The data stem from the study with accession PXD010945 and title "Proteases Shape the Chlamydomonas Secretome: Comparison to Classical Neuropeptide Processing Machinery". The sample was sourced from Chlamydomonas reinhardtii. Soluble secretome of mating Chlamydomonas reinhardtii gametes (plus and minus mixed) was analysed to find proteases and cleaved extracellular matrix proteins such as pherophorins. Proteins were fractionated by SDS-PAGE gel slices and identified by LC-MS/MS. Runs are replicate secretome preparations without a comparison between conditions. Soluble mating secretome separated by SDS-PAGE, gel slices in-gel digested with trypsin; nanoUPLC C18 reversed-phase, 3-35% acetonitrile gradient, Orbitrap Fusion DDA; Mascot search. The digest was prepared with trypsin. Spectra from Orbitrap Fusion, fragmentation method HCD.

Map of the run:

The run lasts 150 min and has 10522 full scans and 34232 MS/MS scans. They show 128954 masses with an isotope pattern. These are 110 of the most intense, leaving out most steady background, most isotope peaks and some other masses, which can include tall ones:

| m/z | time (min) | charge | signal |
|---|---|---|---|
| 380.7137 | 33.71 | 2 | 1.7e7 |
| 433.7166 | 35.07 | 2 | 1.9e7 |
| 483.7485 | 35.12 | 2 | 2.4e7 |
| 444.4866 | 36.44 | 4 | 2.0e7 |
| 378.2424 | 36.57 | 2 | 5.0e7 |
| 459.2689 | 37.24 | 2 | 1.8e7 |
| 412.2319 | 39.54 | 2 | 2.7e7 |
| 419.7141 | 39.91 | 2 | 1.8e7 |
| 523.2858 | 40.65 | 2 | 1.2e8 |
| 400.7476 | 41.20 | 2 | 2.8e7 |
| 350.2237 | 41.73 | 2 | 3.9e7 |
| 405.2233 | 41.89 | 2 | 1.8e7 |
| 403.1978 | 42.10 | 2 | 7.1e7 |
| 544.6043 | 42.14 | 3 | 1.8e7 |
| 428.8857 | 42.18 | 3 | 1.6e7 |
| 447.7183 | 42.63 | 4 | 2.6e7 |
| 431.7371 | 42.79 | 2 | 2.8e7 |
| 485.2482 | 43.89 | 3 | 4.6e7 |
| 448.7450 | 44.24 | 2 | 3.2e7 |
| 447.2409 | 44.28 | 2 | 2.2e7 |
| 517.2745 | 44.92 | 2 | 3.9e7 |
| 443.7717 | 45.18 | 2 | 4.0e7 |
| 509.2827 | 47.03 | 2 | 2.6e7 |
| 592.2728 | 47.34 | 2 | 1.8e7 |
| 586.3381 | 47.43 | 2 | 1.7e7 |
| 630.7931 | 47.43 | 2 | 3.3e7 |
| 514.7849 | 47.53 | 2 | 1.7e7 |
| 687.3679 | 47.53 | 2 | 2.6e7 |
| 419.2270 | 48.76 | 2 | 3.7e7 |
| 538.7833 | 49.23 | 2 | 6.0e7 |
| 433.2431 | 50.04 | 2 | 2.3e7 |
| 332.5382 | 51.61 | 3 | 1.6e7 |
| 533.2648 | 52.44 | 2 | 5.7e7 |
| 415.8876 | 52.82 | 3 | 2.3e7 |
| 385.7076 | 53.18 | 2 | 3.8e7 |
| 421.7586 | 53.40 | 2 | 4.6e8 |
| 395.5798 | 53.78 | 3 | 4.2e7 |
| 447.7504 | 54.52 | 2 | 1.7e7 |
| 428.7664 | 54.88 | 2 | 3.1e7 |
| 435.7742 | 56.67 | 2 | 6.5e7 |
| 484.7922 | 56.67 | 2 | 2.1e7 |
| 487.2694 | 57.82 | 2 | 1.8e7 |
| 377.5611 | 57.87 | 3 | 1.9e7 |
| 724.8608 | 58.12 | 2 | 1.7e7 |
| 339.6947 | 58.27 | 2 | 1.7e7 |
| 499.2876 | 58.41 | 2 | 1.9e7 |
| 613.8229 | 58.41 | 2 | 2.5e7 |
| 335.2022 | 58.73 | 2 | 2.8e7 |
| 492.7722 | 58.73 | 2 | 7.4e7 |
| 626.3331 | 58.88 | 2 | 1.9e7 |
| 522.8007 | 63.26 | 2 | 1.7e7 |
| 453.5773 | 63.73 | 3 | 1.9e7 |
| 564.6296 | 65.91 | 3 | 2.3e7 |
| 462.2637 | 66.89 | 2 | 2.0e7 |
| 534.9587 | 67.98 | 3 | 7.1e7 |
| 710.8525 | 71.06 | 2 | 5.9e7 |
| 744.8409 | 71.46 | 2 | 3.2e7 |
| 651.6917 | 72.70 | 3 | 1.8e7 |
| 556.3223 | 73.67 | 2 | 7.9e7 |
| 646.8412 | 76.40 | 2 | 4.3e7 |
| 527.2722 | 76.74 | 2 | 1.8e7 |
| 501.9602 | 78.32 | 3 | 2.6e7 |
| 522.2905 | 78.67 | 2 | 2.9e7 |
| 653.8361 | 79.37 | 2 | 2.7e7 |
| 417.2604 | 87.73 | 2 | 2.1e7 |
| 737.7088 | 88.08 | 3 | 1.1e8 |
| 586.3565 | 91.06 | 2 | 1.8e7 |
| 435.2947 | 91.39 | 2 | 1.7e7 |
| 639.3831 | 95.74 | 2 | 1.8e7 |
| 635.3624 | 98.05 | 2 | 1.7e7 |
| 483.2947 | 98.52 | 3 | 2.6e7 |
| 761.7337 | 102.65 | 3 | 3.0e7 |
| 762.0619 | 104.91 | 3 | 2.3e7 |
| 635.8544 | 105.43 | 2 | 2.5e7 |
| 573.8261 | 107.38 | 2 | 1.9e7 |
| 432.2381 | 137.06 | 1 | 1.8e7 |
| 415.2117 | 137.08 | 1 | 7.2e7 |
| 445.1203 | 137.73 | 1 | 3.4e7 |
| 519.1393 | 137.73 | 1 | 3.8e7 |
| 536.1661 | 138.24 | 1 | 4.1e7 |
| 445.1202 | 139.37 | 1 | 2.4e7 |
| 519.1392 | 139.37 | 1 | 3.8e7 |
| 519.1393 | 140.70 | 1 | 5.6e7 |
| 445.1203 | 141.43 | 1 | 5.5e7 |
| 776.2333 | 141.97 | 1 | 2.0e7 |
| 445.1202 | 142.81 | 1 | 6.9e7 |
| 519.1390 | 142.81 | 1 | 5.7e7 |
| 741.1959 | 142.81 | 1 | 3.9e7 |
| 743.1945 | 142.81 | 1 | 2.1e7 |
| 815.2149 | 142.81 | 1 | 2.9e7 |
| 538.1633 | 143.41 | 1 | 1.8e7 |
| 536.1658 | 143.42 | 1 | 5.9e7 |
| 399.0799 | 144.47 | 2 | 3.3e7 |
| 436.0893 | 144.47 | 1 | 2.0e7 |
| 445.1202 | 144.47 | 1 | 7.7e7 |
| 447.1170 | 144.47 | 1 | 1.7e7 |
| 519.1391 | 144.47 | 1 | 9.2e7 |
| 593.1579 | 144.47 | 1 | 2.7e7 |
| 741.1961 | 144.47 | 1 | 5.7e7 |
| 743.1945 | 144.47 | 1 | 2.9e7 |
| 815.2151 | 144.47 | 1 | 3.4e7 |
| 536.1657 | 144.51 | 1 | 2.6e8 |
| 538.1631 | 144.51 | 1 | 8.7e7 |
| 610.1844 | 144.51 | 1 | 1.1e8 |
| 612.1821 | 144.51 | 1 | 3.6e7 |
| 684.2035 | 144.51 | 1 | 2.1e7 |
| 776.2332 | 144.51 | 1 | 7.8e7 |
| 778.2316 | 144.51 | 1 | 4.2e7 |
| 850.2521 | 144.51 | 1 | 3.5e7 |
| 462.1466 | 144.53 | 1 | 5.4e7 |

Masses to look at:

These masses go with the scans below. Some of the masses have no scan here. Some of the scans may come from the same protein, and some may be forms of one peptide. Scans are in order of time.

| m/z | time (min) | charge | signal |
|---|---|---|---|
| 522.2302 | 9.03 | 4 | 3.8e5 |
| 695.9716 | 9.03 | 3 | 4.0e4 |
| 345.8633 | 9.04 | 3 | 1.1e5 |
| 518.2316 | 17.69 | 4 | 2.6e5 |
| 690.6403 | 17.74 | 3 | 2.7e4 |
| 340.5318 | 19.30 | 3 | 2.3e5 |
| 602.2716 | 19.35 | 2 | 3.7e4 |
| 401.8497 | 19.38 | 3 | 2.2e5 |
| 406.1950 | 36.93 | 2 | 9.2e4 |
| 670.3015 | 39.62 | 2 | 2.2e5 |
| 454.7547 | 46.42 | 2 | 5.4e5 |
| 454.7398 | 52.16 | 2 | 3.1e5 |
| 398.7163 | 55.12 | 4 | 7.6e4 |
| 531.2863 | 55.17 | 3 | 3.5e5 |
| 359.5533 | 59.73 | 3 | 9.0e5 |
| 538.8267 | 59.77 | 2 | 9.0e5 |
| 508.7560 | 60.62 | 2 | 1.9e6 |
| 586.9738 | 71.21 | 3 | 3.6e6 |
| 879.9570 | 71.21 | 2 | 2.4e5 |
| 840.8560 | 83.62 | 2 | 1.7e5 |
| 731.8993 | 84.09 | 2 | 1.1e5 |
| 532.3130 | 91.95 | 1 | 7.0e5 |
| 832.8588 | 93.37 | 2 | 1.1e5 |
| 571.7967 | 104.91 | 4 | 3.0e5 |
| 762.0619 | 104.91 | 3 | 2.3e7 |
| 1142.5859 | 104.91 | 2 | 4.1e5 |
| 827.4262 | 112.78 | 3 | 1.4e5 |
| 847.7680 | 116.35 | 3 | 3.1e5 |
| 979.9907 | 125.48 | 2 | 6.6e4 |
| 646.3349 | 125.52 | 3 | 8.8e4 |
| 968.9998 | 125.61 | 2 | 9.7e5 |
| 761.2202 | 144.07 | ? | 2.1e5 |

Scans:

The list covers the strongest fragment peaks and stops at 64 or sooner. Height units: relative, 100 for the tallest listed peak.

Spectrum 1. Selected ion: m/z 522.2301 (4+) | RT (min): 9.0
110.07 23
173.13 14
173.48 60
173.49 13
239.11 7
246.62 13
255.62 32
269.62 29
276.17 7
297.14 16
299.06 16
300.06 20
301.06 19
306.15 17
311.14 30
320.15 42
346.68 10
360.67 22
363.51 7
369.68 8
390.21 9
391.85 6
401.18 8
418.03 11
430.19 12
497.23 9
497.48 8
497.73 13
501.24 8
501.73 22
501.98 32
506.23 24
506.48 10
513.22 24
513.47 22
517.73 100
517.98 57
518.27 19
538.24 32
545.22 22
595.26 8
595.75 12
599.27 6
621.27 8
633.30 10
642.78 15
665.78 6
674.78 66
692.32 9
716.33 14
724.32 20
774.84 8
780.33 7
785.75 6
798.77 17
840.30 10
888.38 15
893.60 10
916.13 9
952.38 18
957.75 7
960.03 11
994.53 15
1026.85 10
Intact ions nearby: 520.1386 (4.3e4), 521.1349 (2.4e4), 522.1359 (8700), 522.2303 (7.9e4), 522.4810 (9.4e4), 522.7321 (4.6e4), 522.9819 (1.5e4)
Fragment annotation: 276.17 y2, 390.21 y3, 518.27 y4, 633.30 y5, 780.33 y6, 952.38 y8, 545.22 y9^2, 595.75 y10^2, 674.78 y12^2, 724.32 y13^2, 774.84 y14^2, 401.18 b3, 538.24 b4, 269.62 b4^2, 320.15 b5^2, 369.68 b6^2, 501.24 y4-NH3, 716.33 y6-CH4SO, 888.38 y8-CH4SO, 513.22 y9-CH4SO^2, 642.78 y12-CH4SO^2, 665.78 y12-H2O^2, 692.32 y13-CH4SO^2, 621.27 b5-H2O, 311.14 b5-H2O^2, 360.67 b6-H2O^2, 506.23 parent-CH4SO^4, 517.73 parent-H2O^4, 517.98 parent-NH3^4, 239.11 int HT, 110.07 H immonium, 506.48 parent-CH4SO^4 13C
Best match: ERDHTVSATHGDM(+15.99)DQNTR - 99%

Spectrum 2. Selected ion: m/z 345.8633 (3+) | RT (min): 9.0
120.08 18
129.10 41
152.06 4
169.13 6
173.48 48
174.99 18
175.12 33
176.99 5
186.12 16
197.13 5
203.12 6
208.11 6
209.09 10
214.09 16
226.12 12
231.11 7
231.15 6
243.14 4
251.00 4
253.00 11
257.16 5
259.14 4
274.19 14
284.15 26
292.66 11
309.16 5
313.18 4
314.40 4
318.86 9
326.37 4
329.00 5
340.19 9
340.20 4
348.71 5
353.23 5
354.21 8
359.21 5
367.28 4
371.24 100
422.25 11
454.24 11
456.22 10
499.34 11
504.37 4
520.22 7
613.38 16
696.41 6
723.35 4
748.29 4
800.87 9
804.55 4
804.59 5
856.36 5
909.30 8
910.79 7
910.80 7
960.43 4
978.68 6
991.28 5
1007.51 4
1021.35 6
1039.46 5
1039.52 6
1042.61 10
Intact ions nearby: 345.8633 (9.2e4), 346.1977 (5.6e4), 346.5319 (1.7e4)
Fragment annotation: 175.12 y1, 274.19 y2, 371.24 y3, 186.12 y3^2, 499.34 y4, 613.38 y5, 454.24 y7^2, 257.16 y2-NH3, 353.23 y3-H2O, 354.21 y3-NH3, 696.41 y6-CH4SO, 422.25 y7-CH4SO^2, 259.14 b2-NH3, 359.21 b3-CH4SO, 520.22 b4-NH3, 340.19 parent-NH3^3, 340.20 int NKP, 120.08 F immonium
Best match: KFM(+15.99)NKPVR - 99%

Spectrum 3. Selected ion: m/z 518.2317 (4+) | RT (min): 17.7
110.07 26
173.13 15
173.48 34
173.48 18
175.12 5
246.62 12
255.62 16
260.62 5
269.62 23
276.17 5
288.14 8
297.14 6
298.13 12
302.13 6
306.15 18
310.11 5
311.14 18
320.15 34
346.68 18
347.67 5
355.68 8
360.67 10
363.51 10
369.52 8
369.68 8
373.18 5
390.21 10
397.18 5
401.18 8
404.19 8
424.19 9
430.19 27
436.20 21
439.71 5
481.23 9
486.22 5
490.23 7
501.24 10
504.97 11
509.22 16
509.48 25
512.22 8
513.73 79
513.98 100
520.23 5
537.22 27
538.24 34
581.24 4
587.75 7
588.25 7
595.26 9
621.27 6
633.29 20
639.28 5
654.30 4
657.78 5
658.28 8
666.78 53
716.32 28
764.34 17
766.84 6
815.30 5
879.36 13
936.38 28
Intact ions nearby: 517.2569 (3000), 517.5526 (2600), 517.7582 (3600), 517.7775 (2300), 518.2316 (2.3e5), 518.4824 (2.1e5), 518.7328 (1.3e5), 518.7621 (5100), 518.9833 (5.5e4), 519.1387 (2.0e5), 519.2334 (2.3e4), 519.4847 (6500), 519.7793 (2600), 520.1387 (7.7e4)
Against scan 1, the neutral mass is about 15.99 Da lighter. Shared peaks include that scan's b3, b4, b4^2, b5^2, b6^2, y2, y3 and y5. Moved by the same mass, divided by the ion's charge: that scan's y6 to 764.34, y8 to 936.38, y9^2 to 537.22, y10^2 to 587.75, y12^2 to 666.78.
Fragment annotation: 175.12 y1, 276.17 y2, 390.21 y3, 633.29 y5, 764.34 y6, 879.36 y7, 936.38 y8, 537.22 y9^2, 587.75 y10^2, 666.78 y12^2, 716.32 y13^2, 766.84 y14^2, 401.18 b3, 538.24 b4, 269.62 b4^2, 639.28 b5, 320.15 b5^2, 369.68 b6^2, 436.20 b12^3, 501.24 y4-NH3, 657.78 y12-H2O^2, 520.23 b4-H2O, 260.62 b4-H2O^2, 621.27 b5-H2O, 311.14 b5-H2O^2, 360.67 b6-H2O^2, 404.19 b7-H2O^2, 439.71 b8-H2O^2, 490.23 b9-H2O^2, 373.18 a3, 513.73 parent-H2O^4, 513.98 parent-NH3^4, 310.11 int HGD, 397.18 int SATH, 110.07 H immonium, 588.25 y10^2 13C
Best match: ERDHTVSATHGDMDQNTR - 99%

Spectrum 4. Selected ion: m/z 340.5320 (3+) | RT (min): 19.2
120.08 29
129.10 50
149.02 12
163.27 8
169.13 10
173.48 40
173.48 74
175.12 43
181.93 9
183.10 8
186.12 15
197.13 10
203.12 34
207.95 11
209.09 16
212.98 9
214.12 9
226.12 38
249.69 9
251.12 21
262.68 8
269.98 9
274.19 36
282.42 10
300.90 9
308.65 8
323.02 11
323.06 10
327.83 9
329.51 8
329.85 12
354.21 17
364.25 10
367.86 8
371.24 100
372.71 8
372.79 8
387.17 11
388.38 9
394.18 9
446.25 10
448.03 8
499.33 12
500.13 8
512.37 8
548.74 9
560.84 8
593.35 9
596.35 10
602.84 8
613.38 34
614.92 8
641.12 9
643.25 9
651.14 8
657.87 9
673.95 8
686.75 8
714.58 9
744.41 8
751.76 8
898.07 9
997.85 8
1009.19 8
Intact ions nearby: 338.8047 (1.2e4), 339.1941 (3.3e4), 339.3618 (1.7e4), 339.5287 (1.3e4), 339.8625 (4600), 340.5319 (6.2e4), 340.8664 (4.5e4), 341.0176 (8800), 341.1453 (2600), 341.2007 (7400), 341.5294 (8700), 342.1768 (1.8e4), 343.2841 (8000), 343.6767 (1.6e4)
Relative to scan 2, the neutral mass is about 15.99 Da lighter. Recurring here: that scan's y1, y2, y3, y3^2, y4 and y5. Moved by the same mass, divided by the ion's charge: scan 2's y7^2 to 446.25.
Fragment annotation: 175.12 y1, 274.19 y2, 371.24 y3, 186.12 y3^2, 499.33 y4, 613.38 y5, 372.71 y6^2, 446.25 y7^2, 354.21 y3-NH3, 596.35 y5-NH3, 120.08 F immonium
Best match: KFMNKPVR - 99%

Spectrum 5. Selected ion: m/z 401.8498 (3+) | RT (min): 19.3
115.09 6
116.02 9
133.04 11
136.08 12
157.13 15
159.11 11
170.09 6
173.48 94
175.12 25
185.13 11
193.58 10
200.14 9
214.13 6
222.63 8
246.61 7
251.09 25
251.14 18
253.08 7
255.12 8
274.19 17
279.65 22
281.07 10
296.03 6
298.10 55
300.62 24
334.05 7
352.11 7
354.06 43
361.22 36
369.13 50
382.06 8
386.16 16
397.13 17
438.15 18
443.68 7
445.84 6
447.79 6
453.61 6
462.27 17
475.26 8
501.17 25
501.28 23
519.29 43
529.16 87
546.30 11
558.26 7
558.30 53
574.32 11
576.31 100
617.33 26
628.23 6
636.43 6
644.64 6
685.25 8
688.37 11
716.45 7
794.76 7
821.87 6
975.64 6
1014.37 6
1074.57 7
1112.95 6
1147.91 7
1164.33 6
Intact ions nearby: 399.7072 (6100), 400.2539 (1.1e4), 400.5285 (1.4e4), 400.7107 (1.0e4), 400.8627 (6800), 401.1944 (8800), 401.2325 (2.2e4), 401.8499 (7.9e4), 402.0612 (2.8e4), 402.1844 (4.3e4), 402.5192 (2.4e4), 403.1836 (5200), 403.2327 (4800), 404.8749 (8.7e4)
Fragment annotation: 175.12 y1, 274.19 y2, 361.22 y3, 462.27 y4, 519.29 y5, 576.31 y6, 298.10 b2, 369.13 b3, 529.16 b4, 628.23 b5, 685.25 b6, 222.63 y4-H2O^2, 501.28 y5-H2O, 251.14 y5-H2O^2, 558.30 y6-H2O, 279.65 y6-H2O^2, 133.04 a1, 501.17 a4
Best match: C(+57.02)HAC(+57.02)VGGTSVR - 99%

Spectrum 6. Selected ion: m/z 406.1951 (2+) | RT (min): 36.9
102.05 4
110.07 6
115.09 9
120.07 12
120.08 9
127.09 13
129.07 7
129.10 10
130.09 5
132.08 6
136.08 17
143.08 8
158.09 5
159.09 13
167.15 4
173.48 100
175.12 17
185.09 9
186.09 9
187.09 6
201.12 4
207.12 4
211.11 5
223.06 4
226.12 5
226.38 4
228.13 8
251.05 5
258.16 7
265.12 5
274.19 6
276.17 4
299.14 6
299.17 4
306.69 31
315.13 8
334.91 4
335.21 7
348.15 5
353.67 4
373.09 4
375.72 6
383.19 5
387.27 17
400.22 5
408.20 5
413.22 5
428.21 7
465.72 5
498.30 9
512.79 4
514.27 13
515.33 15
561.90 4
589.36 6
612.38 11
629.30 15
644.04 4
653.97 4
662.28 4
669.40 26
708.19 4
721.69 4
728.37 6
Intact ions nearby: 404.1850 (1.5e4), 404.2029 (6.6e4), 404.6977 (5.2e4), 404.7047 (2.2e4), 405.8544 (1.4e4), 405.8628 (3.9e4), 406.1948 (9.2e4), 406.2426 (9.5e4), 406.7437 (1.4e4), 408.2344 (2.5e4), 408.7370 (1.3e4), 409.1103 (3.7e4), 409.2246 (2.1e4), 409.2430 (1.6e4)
Fragment annotation: 120.07 y1, 228.13 b2, 299.17 b3, 428.21 b4, 102.05 y1-H2O, 211.11 b2-NH3, 400.22 a4, 136.08 Y immonium
Best match: INAEYTT - 45%
Apparently also in the isolation window: AAGPQLVR, charge 2, m/z 406.24; its peaks: 143.08 b2, 175.12 y1, 274.19 y2, 387.27 y3, 515.33 y4, 612.38 y5, 669.40 y6

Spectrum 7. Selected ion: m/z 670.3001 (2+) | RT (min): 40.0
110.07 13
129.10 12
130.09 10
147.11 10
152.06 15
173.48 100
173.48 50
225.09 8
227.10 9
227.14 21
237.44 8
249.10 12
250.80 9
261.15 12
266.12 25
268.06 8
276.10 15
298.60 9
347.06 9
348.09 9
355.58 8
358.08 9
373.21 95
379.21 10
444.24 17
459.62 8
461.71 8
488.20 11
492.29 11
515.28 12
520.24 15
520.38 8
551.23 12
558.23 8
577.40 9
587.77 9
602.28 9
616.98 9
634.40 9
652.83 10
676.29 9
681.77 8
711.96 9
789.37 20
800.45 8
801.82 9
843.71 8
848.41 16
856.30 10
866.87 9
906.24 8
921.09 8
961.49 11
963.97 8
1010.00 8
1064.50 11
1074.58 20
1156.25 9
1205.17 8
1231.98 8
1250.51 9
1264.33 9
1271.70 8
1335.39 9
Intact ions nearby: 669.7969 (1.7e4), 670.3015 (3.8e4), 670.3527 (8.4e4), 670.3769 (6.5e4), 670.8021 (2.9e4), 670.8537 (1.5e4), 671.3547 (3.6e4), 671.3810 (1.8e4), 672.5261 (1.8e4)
Fragment annotation: 147.11 y1, 676.29 y6, 789.37 y7, 1064.50 y9, 276.10 b2, 551.23 b4, 129.10 y1-H2O, 130.09 y1-NH3, 488.20 y4-NH3, 587.77 y10-H2O^2
Best match: M(+15.99)QQFLGNNEDK - 90%
Apparently also in the isolation window: HQLIGATVGSDNK, charge 2, m/z 670.35; its peaks: 261.15 y2, 266.12 b2, 379.21 b3, 492.29 b4, 520.24 y5, 848.41 y9, 961.49 y10, 1074.58 y11

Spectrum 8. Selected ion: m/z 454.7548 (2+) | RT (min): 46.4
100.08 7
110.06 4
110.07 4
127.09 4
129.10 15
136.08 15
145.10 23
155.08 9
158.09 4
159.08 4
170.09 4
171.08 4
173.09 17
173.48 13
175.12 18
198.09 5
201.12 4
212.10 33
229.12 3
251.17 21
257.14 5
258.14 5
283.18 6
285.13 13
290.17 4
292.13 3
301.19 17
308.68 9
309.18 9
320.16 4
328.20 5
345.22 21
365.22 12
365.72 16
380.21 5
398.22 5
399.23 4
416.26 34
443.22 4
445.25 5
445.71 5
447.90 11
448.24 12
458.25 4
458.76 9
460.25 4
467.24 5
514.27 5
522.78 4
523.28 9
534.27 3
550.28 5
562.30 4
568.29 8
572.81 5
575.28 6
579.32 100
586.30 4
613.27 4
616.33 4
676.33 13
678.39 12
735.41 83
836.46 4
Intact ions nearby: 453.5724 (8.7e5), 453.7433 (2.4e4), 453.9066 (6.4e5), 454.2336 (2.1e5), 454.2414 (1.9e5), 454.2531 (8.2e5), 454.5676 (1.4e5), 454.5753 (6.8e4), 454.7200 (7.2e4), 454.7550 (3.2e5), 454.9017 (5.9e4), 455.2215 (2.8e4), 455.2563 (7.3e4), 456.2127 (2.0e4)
Fragment annotation: 175.12 y1, 345.22 y3, 416.26 y4, 579.32 y5, 290.17 y5^2, 678.39 y6, 735.41 y7, 836.46 y8, 173.09 b2, 158.09 y1-NH3, 328.20 y3-NH3, 399.23 y4-NH3, 562.30 y5-NH3, 155.08 b2-H2O, 212.10 b3-H2O, 145.10 a2, 445.25 parent-H2O^2, 159.08 int TG, 258.14 int TGV, 292.13 int YAG, 320.16 int GVY, 136.08 Y immonium
Best match: ATGVYAGLR as its M+1 isotope - 99%

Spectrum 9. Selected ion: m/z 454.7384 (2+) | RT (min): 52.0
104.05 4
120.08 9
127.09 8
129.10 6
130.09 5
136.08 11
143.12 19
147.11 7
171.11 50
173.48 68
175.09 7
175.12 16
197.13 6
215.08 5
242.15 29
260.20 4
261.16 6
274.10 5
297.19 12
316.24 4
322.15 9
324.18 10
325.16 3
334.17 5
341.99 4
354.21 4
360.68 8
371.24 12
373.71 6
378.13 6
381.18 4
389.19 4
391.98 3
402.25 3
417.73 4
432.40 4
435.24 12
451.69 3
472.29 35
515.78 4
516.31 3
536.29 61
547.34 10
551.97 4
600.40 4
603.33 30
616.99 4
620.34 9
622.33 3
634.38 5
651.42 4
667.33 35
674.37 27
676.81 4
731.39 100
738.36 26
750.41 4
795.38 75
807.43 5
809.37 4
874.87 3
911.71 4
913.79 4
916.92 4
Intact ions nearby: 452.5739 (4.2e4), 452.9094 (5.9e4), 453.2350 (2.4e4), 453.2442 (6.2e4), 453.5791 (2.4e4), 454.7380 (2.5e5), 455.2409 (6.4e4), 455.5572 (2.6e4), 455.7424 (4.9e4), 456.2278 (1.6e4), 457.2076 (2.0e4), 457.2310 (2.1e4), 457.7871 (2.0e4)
Fragment annotation: 175.12 y1, 322.15 y2, 435.24 y3, 536.29 y4, 667.33 y5, 334.17 y5^2, 738.36 y6, 795.38 y7, 171.11 b2, 242.15 b3, 371.24 y3-CH4SO, 472.29 y4-CH4SO, 603.33 y5-CH4SO, 325.16 y5-H2O^2, 674.37 y6-CH4SO, 360.68 y6-H2O^2, 731.39 y7-CH4SO, 389.19 y7-H2O^2, 143.12 a2, 104.05 M immonium
Best match: LGAMTLM(+15.99)R - 99%

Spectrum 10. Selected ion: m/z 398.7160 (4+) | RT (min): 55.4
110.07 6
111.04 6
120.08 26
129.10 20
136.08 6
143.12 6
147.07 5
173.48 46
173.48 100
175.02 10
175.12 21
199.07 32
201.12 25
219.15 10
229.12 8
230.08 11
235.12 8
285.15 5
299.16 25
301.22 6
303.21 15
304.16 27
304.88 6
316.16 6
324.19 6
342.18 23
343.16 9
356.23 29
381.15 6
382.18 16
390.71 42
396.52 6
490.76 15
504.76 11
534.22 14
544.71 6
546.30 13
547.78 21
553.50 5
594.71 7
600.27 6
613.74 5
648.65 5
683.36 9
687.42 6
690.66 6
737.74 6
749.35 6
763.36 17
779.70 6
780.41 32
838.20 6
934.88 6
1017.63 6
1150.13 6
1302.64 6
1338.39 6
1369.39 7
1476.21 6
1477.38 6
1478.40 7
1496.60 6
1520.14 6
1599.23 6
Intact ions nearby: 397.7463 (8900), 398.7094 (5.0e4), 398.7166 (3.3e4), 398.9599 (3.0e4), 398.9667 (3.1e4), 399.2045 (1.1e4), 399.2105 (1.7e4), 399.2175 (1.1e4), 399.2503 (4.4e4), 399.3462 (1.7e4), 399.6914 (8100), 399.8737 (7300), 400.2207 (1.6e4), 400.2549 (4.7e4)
Fragment annotation: 175.12 y1, 304.16 y2, 534.22 y4, 763.36 y6, 382.18 y6^2, 356.23 b4, 120.08 F immonium
Best match: KGVAINFVTKDDER - 90%

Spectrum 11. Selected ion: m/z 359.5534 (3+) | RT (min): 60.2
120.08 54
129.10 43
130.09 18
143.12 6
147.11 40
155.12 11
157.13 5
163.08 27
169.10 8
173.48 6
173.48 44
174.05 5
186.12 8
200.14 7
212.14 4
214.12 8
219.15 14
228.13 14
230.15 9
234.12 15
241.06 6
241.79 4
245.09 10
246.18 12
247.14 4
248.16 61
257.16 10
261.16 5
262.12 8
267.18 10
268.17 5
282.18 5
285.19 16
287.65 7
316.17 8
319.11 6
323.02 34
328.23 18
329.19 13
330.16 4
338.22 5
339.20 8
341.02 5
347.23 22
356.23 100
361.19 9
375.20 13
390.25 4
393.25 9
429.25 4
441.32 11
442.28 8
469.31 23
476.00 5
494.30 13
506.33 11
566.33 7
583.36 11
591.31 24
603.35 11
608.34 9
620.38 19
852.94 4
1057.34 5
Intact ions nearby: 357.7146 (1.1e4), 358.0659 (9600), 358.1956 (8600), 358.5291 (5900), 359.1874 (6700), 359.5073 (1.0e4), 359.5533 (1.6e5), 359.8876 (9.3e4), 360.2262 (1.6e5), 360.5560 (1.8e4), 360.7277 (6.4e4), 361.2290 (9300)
Fragment annotation: 147.11 y1, 248.16 y2, 347.23 y3, 494.30 y4, 608.34 y5, 186.12 b2, 285.19 b3, 356.23 b4, 469.31 b5, 583.36 b6, 129.10 y1-H2O, 130.09 y1-NH3, 230.15 y2-H2O, 591.31 y5-NH3, 169.10 b2-NH3, 267.18 b3-H2O, 268.17 b3-NH3, 338.22 b4-H2O, 339.20 b4-NH3, 566.33 b6-NH3, 328.23 a4, 441.32 a5, 200.14 int IN-CO, 219.15 int FV-CO, 228.13 int IN, 234.12 int NF-CO, 247.14 int FV, 262.12 int NF, 361.19 int NFV, 375.20 int INF, 120.08 F immonium
Best match: KGVAINFVTK - 99%

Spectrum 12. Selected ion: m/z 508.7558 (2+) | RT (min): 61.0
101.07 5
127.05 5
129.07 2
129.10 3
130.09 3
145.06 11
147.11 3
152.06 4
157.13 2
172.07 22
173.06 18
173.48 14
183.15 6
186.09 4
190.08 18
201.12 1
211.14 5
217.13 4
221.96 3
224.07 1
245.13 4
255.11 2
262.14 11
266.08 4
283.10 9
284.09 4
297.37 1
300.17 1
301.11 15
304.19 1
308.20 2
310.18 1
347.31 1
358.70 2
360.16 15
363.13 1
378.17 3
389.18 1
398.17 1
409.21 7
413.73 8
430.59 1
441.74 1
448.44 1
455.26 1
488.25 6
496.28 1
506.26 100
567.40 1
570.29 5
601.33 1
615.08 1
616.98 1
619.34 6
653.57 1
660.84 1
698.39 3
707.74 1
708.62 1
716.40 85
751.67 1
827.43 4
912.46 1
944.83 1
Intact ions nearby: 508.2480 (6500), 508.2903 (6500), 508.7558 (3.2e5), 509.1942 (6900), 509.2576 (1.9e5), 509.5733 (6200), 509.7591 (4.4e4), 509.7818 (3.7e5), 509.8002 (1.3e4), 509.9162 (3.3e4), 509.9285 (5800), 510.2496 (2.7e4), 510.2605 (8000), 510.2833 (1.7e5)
Fragment annotation: 147.11 y1, 262.14 y2, 409.21 y3, 506.26 y4, 619.34 y5, 310.18 y5^2, 716.40 y6, 358.70 y6^2, 173.06 b2, 301.11 b3, 398.17 b4, 129.10 y1-H2O, 130.09 y1-NH3, 488.25 y4-H2O, 601.33 y5-H2O, 698.39 y6-H2O, 827.43 y7-NH3, 413.73 y7-H2O^2, 283.10 b3-H2O, 284.09 b3-NH3, 145.06 a2, 183.15 int PL-CO, 186.09 int GQ, 211.14 int PL, 217.13 int PF-CO, 245.13 int PF, 308.20 int PLP, 360.16 int PFD, 455.26 int PLPF, 570.29 int PLPFD, 101.07 Q immonium
Best match: DGQPLPFDK - 99%

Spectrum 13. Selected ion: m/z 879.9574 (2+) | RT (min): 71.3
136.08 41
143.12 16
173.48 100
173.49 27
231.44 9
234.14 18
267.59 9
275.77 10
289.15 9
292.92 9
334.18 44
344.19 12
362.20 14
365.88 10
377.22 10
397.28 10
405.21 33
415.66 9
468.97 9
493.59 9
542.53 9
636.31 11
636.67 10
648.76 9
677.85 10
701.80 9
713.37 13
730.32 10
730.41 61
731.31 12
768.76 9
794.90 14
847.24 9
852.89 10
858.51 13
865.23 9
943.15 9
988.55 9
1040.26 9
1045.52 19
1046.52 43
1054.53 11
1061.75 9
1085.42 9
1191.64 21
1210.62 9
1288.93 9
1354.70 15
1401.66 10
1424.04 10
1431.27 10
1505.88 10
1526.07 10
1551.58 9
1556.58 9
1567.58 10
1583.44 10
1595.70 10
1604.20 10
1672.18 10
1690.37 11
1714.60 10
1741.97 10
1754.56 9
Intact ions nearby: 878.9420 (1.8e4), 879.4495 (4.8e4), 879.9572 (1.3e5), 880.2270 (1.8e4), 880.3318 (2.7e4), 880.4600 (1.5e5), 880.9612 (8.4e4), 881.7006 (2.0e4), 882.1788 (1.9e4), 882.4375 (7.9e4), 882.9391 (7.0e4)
Fragment annotation: 234.14 y2, 362.20 y3, 730.41 y7, 858.51 y8, 1191.64 y11, 1354.70 y12, 677.85 y12^2, 713.37 y13^2, 794.90 y14^2, 334.18 b3, 405.21 b4, 344.19 y3-H2O, 143.12 a2, 377.22 a4, 136.08 Y immonium
Best match: GIYAYGFEKPSAIQSK - 99%

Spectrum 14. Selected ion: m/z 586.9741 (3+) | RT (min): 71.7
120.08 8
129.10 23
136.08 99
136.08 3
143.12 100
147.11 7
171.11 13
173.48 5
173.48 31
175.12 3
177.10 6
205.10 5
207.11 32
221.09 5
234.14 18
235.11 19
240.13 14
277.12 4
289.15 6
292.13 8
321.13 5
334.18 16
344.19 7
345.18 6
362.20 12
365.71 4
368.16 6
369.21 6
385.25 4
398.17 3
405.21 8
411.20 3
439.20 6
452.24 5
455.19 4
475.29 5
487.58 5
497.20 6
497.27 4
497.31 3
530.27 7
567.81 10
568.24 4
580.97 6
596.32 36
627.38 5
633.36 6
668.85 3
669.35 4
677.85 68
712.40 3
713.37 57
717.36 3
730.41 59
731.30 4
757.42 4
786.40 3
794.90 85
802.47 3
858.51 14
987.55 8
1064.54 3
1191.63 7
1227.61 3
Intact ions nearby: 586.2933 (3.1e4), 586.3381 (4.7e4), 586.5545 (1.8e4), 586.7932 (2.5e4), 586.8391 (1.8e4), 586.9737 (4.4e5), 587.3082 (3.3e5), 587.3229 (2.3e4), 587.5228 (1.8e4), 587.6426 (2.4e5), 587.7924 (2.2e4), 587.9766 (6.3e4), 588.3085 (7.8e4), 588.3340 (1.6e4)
The same neutral mass as scan 13, at another charge and at about the same time. The peaks in common include that scan's y2, y3, y7, y8, y11, y12^2, y13^2 and y14^2.
Fragment annotation: 147.11 y1, 234.14 y2, 362.20 y3, 475.29 y4, 633.36 y6, 730.41 y7, 365.71 y7^2, 858.51 y8, 987.55 y9, 567.81 y10^2, 1191.63 y11, 596.32 y11^2, 677.85 y12^2, 713.37 y13^2, 794.90 y14^2, 530.27 y14^3, 171.11 b2, 334.18 b3, 405.21 b4, 129.10 y1-H2O, 344.19 y3-H2O, 345.18 y3-NH3, 712.40 y7-H2O, 668.85 y12-H2O^2, 669.35 y12-NH3^2, 143.12 a2, 580.97 parent-H2O^3, 177.10 int GF-CO, 205.10 int GF, 207.11 int YA-CO, 221.09 int YG, 235.11 int YA, 277.12 int FE, 292.13 int AYG, 368.16 int YGF, 369.21 int PSAI, 398.17 int YAY, 439.20 int AYGF, 455.19 int YAYG, 497.20 int YGFE, 497.27 int PSAIQ, 120.08 F immonium, 136.08 Y immonium
Best match: GIYAYGFEKPSAIQSK - 99%

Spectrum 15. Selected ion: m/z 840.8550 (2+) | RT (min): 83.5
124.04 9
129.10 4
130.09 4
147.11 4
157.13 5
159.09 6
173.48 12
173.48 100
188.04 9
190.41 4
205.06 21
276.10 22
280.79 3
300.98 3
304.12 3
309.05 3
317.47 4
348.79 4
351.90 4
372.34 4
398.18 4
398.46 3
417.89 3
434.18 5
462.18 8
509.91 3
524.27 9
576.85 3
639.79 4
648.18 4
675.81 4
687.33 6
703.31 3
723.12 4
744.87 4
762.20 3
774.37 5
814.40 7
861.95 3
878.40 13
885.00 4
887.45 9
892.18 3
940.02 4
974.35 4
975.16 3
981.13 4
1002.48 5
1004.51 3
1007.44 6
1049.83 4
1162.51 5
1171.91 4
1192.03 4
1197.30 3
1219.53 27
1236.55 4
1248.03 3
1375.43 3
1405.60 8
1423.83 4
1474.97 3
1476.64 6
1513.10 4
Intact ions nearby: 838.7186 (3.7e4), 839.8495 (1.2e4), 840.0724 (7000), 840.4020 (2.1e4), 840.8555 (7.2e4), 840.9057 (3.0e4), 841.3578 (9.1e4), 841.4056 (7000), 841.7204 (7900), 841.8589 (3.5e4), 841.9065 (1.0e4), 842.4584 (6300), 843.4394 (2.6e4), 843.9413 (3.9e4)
Fragment annotation: 147.11 y1, 524.27 y4, 687.33 y5, 774.37 y6, 887.45 y7, 1002.48 y8, 1162.51 y9, 1219.53 y10, 1405.60 y11, 703.31 y11^2, 1476.64 y12, 205.06 b2, 276.10 b3, 462.18 b4, 129.10 y1-H2O, 130.09 y1-NH3, 398.18 b4-CH4SO, 434.18 a4, 159.09 W immonium
Best match: GM(+15.99)AWGC(+57.02)DLSYDYVK - 99%

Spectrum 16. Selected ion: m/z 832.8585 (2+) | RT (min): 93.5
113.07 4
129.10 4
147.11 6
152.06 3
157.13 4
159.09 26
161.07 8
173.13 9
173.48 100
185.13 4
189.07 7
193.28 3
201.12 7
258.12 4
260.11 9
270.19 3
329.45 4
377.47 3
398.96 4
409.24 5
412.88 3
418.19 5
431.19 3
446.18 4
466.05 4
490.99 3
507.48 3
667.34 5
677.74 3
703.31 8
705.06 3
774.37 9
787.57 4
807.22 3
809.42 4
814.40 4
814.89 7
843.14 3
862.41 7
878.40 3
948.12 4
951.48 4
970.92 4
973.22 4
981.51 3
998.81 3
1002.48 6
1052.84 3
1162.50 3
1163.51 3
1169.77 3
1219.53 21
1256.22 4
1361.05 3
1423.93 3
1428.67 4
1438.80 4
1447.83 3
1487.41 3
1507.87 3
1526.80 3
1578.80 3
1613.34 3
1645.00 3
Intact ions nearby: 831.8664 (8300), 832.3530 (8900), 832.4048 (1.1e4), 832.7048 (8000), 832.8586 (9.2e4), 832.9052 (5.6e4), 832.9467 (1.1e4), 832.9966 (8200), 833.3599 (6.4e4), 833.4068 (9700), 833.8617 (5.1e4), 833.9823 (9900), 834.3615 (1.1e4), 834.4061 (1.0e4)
Against scan 15, the neutral mass is about 15.99 Da lighter. The peaks in common include scan 15's y1, y6, y8, y9, y10 and y11^2. Moved by the same mass: scan 15's b2 to 189.07, b3 to 260.11, b4 to 446.18.
Fragment annotation: 147.11 y1, 409.24 y3, 774.37 y6, 1002.48 y8, 1162.50 y9, 1219.53 y10, 703.31 y11^2, 189.07 b2, 260.11 b3, 446.18 b4, 129.10 y1-H2O, 161.07 a2, 418.19 a4, 159.09 W immonium, 1163.51 y9 13C
Best match: GMAWGC(+57.02)DLSYDYVK - 99%

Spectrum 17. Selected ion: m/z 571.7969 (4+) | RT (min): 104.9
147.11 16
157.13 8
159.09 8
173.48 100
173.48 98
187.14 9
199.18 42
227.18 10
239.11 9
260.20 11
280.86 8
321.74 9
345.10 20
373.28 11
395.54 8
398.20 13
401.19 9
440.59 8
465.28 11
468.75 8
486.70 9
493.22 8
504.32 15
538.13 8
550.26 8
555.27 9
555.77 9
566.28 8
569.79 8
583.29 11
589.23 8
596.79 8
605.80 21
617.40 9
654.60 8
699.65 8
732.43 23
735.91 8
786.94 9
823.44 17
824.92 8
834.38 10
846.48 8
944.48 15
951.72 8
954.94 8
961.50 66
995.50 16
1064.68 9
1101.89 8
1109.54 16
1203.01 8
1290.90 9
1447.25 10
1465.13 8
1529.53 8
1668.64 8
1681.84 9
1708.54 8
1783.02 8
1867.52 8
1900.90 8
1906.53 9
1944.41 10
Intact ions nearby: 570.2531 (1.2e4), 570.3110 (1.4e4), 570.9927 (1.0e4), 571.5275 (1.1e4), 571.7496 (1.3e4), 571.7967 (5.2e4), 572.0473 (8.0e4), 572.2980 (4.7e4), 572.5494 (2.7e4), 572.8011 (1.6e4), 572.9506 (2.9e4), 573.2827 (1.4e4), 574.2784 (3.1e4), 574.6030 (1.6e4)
Fragment annotation: 147.11 y1, 260.20 y2, 373.28 y3, 187.14 y3^2, 504.32 y4, 617.40 y5, 732.43 y6, 846.48 y7, 961.50 y8, 227.18 b2, 465.28 b4, 823.44 b7, 995.50 b9, 1109.54 b10, 555.27 b10^2, 605.80 b11^2, 834.38 b15^2, 944.48 y8-NH3, 596.79 b11-H2O^2, 199.18 a2, 345.10 int DND, 555.77 b10^2 13C
Best match: IITHPNFN(+0.98)GNTLDNDIMLIK - 95%

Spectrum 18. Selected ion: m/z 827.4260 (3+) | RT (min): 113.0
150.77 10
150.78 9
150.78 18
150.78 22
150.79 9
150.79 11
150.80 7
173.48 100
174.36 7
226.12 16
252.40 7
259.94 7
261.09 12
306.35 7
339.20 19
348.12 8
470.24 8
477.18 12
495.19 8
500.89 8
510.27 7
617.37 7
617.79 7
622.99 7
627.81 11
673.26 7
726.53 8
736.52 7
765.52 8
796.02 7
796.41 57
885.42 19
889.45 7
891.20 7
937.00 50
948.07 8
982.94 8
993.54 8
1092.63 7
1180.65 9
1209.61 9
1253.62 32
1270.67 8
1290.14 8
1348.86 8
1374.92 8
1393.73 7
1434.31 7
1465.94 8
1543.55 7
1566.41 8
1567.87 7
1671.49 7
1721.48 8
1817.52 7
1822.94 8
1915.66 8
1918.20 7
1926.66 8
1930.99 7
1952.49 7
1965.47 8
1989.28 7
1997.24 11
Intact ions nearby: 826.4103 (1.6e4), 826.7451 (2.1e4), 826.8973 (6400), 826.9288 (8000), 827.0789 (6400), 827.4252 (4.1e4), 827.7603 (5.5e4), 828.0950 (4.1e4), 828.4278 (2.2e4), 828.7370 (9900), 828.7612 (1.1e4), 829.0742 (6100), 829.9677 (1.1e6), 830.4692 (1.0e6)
Fragment annotation: 885.42 y9, 1253.62 y13, 796.41 y16^2, 937.00 y19^2, 993.54 y20^2, 261.09 b2, 348.12 b3, 495.19 b4, 889.45 b8, 477.18 b4-H2O, 339.20 int IPQ
Best match: MESFLPAIPQLPASLGASTADAHR - 90%

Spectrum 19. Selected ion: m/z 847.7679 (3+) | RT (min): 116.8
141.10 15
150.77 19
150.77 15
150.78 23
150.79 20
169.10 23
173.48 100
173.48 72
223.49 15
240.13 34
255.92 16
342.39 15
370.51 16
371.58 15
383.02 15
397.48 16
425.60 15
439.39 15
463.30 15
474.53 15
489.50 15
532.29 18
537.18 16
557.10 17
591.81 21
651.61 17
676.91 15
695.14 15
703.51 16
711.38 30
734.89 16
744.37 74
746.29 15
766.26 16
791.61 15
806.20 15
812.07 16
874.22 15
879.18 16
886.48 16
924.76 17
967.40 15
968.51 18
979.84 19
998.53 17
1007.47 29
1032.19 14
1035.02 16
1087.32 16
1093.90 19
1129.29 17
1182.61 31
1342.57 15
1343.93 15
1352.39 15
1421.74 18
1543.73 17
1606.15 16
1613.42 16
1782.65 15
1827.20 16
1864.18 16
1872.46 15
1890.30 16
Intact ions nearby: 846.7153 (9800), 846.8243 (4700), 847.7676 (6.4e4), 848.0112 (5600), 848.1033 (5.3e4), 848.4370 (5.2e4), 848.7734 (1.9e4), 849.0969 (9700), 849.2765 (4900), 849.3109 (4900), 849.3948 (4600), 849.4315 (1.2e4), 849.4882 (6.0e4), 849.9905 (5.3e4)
Fragment annotation: 532.29 y5, 744.37 y7, 1182.61 y11, 591.81 y11^2, 1421.74 y14, 711.38 y14^2, 1007.47 b10, 240.13 b3-H2O
Best match: AVSTDAESFVIPAAPDLIPDGAWAK - 60%

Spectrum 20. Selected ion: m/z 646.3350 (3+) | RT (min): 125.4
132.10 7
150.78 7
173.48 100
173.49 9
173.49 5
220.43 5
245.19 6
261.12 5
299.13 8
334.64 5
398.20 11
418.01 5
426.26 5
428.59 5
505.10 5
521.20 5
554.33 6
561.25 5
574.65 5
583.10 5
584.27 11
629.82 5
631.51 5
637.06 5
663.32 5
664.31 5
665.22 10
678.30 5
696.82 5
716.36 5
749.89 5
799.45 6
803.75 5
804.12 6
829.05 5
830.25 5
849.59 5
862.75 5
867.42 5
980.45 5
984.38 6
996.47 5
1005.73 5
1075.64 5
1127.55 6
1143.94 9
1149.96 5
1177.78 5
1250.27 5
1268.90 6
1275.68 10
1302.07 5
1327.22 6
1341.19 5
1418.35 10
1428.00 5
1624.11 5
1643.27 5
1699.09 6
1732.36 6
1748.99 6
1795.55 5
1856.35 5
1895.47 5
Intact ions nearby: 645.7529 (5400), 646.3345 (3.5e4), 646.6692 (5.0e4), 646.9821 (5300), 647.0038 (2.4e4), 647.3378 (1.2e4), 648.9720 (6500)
Fragment annotation: 132.10 y1, 245.19 y2, 867.42 b7, 996.47 b8
Best match: FYNTVIEELPSNVADLI - 90%

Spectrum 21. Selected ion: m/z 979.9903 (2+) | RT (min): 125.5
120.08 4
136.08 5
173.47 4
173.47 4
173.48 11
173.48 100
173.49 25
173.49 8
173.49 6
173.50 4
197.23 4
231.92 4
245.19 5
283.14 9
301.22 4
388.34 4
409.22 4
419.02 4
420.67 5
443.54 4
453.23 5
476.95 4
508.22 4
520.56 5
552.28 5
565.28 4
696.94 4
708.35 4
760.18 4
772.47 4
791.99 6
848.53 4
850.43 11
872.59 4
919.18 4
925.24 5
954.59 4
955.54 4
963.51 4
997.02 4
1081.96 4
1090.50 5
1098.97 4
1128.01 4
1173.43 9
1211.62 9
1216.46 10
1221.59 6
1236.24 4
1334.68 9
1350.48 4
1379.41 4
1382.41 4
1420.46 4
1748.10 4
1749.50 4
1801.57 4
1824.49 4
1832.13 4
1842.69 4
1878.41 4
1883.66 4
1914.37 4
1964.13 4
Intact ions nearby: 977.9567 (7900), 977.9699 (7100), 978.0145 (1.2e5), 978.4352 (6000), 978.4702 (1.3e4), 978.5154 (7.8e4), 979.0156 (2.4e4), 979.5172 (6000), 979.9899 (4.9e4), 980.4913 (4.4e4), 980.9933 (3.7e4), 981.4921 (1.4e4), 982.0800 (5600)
Fragment annotation: 245.19 y2, 453.23 y4, 850.43 y8, 963.51 y9, 1221.59 y11, 1334.68 y12, 508.22 b4-H2O, 283.14 a2, 120.08 F immonium, 136.08 Y immonium
Best match: FYNTVIEELPSNVADLI plus a sodium ion in place of a proton (+21.982 Da), site not determined - 40%

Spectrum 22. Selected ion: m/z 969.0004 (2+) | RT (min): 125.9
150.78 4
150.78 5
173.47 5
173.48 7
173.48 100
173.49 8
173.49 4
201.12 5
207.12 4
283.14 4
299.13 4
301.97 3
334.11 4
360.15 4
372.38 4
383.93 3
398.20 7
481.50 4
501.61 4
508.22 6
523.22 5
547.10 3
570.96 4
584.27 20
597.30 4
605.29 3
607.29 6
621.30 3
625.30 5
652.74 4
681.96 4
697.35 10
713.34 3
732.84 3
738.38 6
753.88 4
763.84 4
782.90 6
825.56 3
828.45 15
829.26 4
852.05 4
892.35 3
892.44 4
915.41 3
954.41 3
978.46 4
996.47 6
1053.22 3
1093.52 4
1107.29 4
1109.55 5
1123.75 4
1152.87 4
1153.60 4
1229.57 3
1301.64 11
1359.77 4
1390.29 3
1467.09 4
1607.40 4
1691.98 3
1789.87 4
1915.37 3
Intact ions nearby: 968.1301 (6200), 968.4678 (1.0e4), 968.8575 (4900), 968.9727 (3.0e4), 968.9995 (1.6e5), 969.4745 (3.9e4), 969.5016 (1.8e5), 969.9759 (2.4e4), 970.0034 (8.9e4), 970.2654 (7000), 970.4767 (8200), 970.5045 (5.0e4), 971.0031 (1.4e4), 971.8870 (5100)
Fragment annotation: 828.45 y8, 625.30 b5, 738.38 b6, 996.47 b8, 1109.55 b9, 508.22 b4-H2O, 607.29 b5-H2O, 978.46 b8-H2O, 283.14 a2, 597.30 a5
Best match: FYNTVIEELPSNVADLI - 90%

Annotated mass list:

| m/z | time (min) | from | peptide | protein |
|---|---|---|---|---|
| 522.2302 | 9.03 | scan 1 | ERDHTVSATHGDM(+15.99)DQNTR | RNA helicase (A0A2K3DQS2) |
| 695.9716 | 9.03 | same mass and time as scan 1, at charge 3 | ERDHTVSATHGDM(+15.99)DQNTR | RNA helicase (A0A2K3DQS2) |
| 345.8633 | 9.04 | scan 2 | KFM(+15.99)NKPVR | RNA helicase (A0A2K3DQS2) |
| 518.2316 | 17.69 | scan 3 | ERDHTVSATHGDMDQNTR | RNA helicase (A0A2K3DQS2) |
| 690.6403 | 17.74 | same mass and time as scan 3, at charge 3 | ERDHTVSATHGDMDQNTR | RNA helicase (A0A2K3DQS2) |
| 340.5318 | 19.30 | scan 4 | KFMNKPVR | RNA helicase (A0A2K3DQS2) |
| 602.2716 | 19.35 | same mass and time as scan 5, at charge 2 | C(+57.02)HAC(+57.02)VGGTSVR | RNA helicase (A0A2K3DQS2) |
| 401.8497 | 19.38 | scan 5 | C(+57.02)HAC(+57.02)VGGTSVR | RNA helicase (A0A2K3DQS2) |
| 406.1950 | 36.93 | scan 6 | INAEYTT (only a guess) | Arginine biosynthesis bifunctional protein ArgJ, chloroplastic (A0A2K3CSB8), if the peptide is right |
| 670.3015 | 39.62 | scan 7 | M(+15.99)QQFLGNNEDK | RNA helicase (A0A2K3DQS2) |
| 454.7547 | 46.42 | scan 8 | ATGVYAGLR as its M+1 isotope | Arginine biosynthesis bifunctional protein ArgJ, chloroplastic (A0A2K3CSB8) |
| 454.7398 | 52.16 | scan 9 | LGAMTLM(+15.99)R | Arginine biosynthesis bifunctional protein ArgJ, chloroplastic (A0A2K3CSB8) |
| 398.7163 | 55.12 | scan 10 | KGVAINFVTKDDER | RNA helicase (A0A2K3DQS2) |
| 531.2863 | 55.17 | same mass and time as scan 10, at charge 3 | KGVAINFVTKDDER | RNA helicase (A0A2K3DQS2) |
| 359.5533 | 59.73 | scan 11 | KGVAINFVTK | RNA helicase (A0A2K3DQS2) |
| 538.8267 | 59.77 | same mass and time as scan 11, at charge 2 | KGVAINFVTK | RNA helicase (A0A2K3DQS2) |
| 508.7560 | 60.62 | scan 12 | DGQPLPFDK | Arginine biosynthesis bifunctional protein ArgJ, chloroplastic (A0A2K3CSB8) |
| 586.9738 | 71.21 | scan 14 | GIYAYGFEKPSAIQSK | RNA helicase (A0A2K3DQS2) |
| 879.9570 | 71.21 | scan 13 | GIYAYGFEKPSAIQSK | RNA helicase (A0A2K3DQS2) |
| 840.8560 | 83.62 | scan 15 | GM(+15.99)AWGC(+57.02)DLSYDYVK | Arginine biosynthesis bifunctional protein ArgJ, chloroplastic (A0A2K3CSB8) |
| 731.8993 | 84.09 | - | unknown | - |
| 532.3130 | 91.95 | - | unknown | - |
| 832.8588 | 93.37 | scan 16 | GMAWGC(+57.02)DLSYDYVK | Arginine biosynthesis bifunctional protein ArgJ, chloroplastic (A0A2K3CSB8) |
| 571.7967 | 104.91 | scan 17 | IITHPNFN(+0.98)GNTLDNDIMLIK | Trypsin (P00761) of Sus scrofa, a contaminant |
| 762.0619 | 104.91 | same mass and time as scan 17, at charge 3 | IITHPNFN(+0.98)GNTLDNDIMLIK | Trypsin (P00761) of Sus scrofa, a contaminant |
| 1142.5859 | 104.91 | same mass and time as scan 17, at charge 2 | IITHPNFN(+0.98)GNTLDNDIMLIK | Trypsin (P00761) of Sus scrofa, a contaminant |
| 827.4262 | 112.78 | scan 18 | MESFLPAIPQLPASLGASTADAHR | Arginine biosynthesis bifunctional protein ArgJ, chloroplastic (A0A2K3CSB8) |
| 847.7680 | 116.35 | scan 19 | AVSTDAESFVIPAAPDLIPDGAWAK (uncertain) | Arginine biosynthesis bifunctional protein ArgJ, chloroplastic (A0A2K3CSB8), if the peptide is right |
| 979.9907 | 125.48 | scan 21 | FYNTVIEELPSNVADLI + a sodium ion in place of a proton (+21.982 Da) (site open) (only a guess) | RNA helicase (A0A2K3DQS2), if the peptide is right |
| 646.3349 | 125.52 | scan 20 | FYNTVIEELPSNVADLI | RNA helicase (A0A2K3DQS2) |
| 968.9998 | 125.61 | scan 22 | FYNTVIEELPSNVADLI | RNA helicase (A0A2K3DQS2) |
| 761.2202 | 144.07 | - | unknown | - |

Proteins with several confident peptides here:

- Scans 1, 2, 3, 4, 5, 7, 10, 11, 13, 14, 20 and 22: 8 peptides of RNA helicase (CHLRE_06g298650v5, A0A2K3DQS2). These scans cover residues 71-81, 105-120, 190-200, 284-291, 352-369, 427-440 and 448-464 of its 464 residues. Scan 21 may belong here too.
- Scans 8, 9, 12, 15, 16 and 18: 5 peptides of Arginine biosynthesis bifunctional protein ArgJ, chloroplastic (CHLRE_16g694850v5, A0A2K3CSB8). These scans cover residues 69-77, 177-200, 398-414 and 444-457 of its 464 residues. Scans 6 and 19 may belong here too.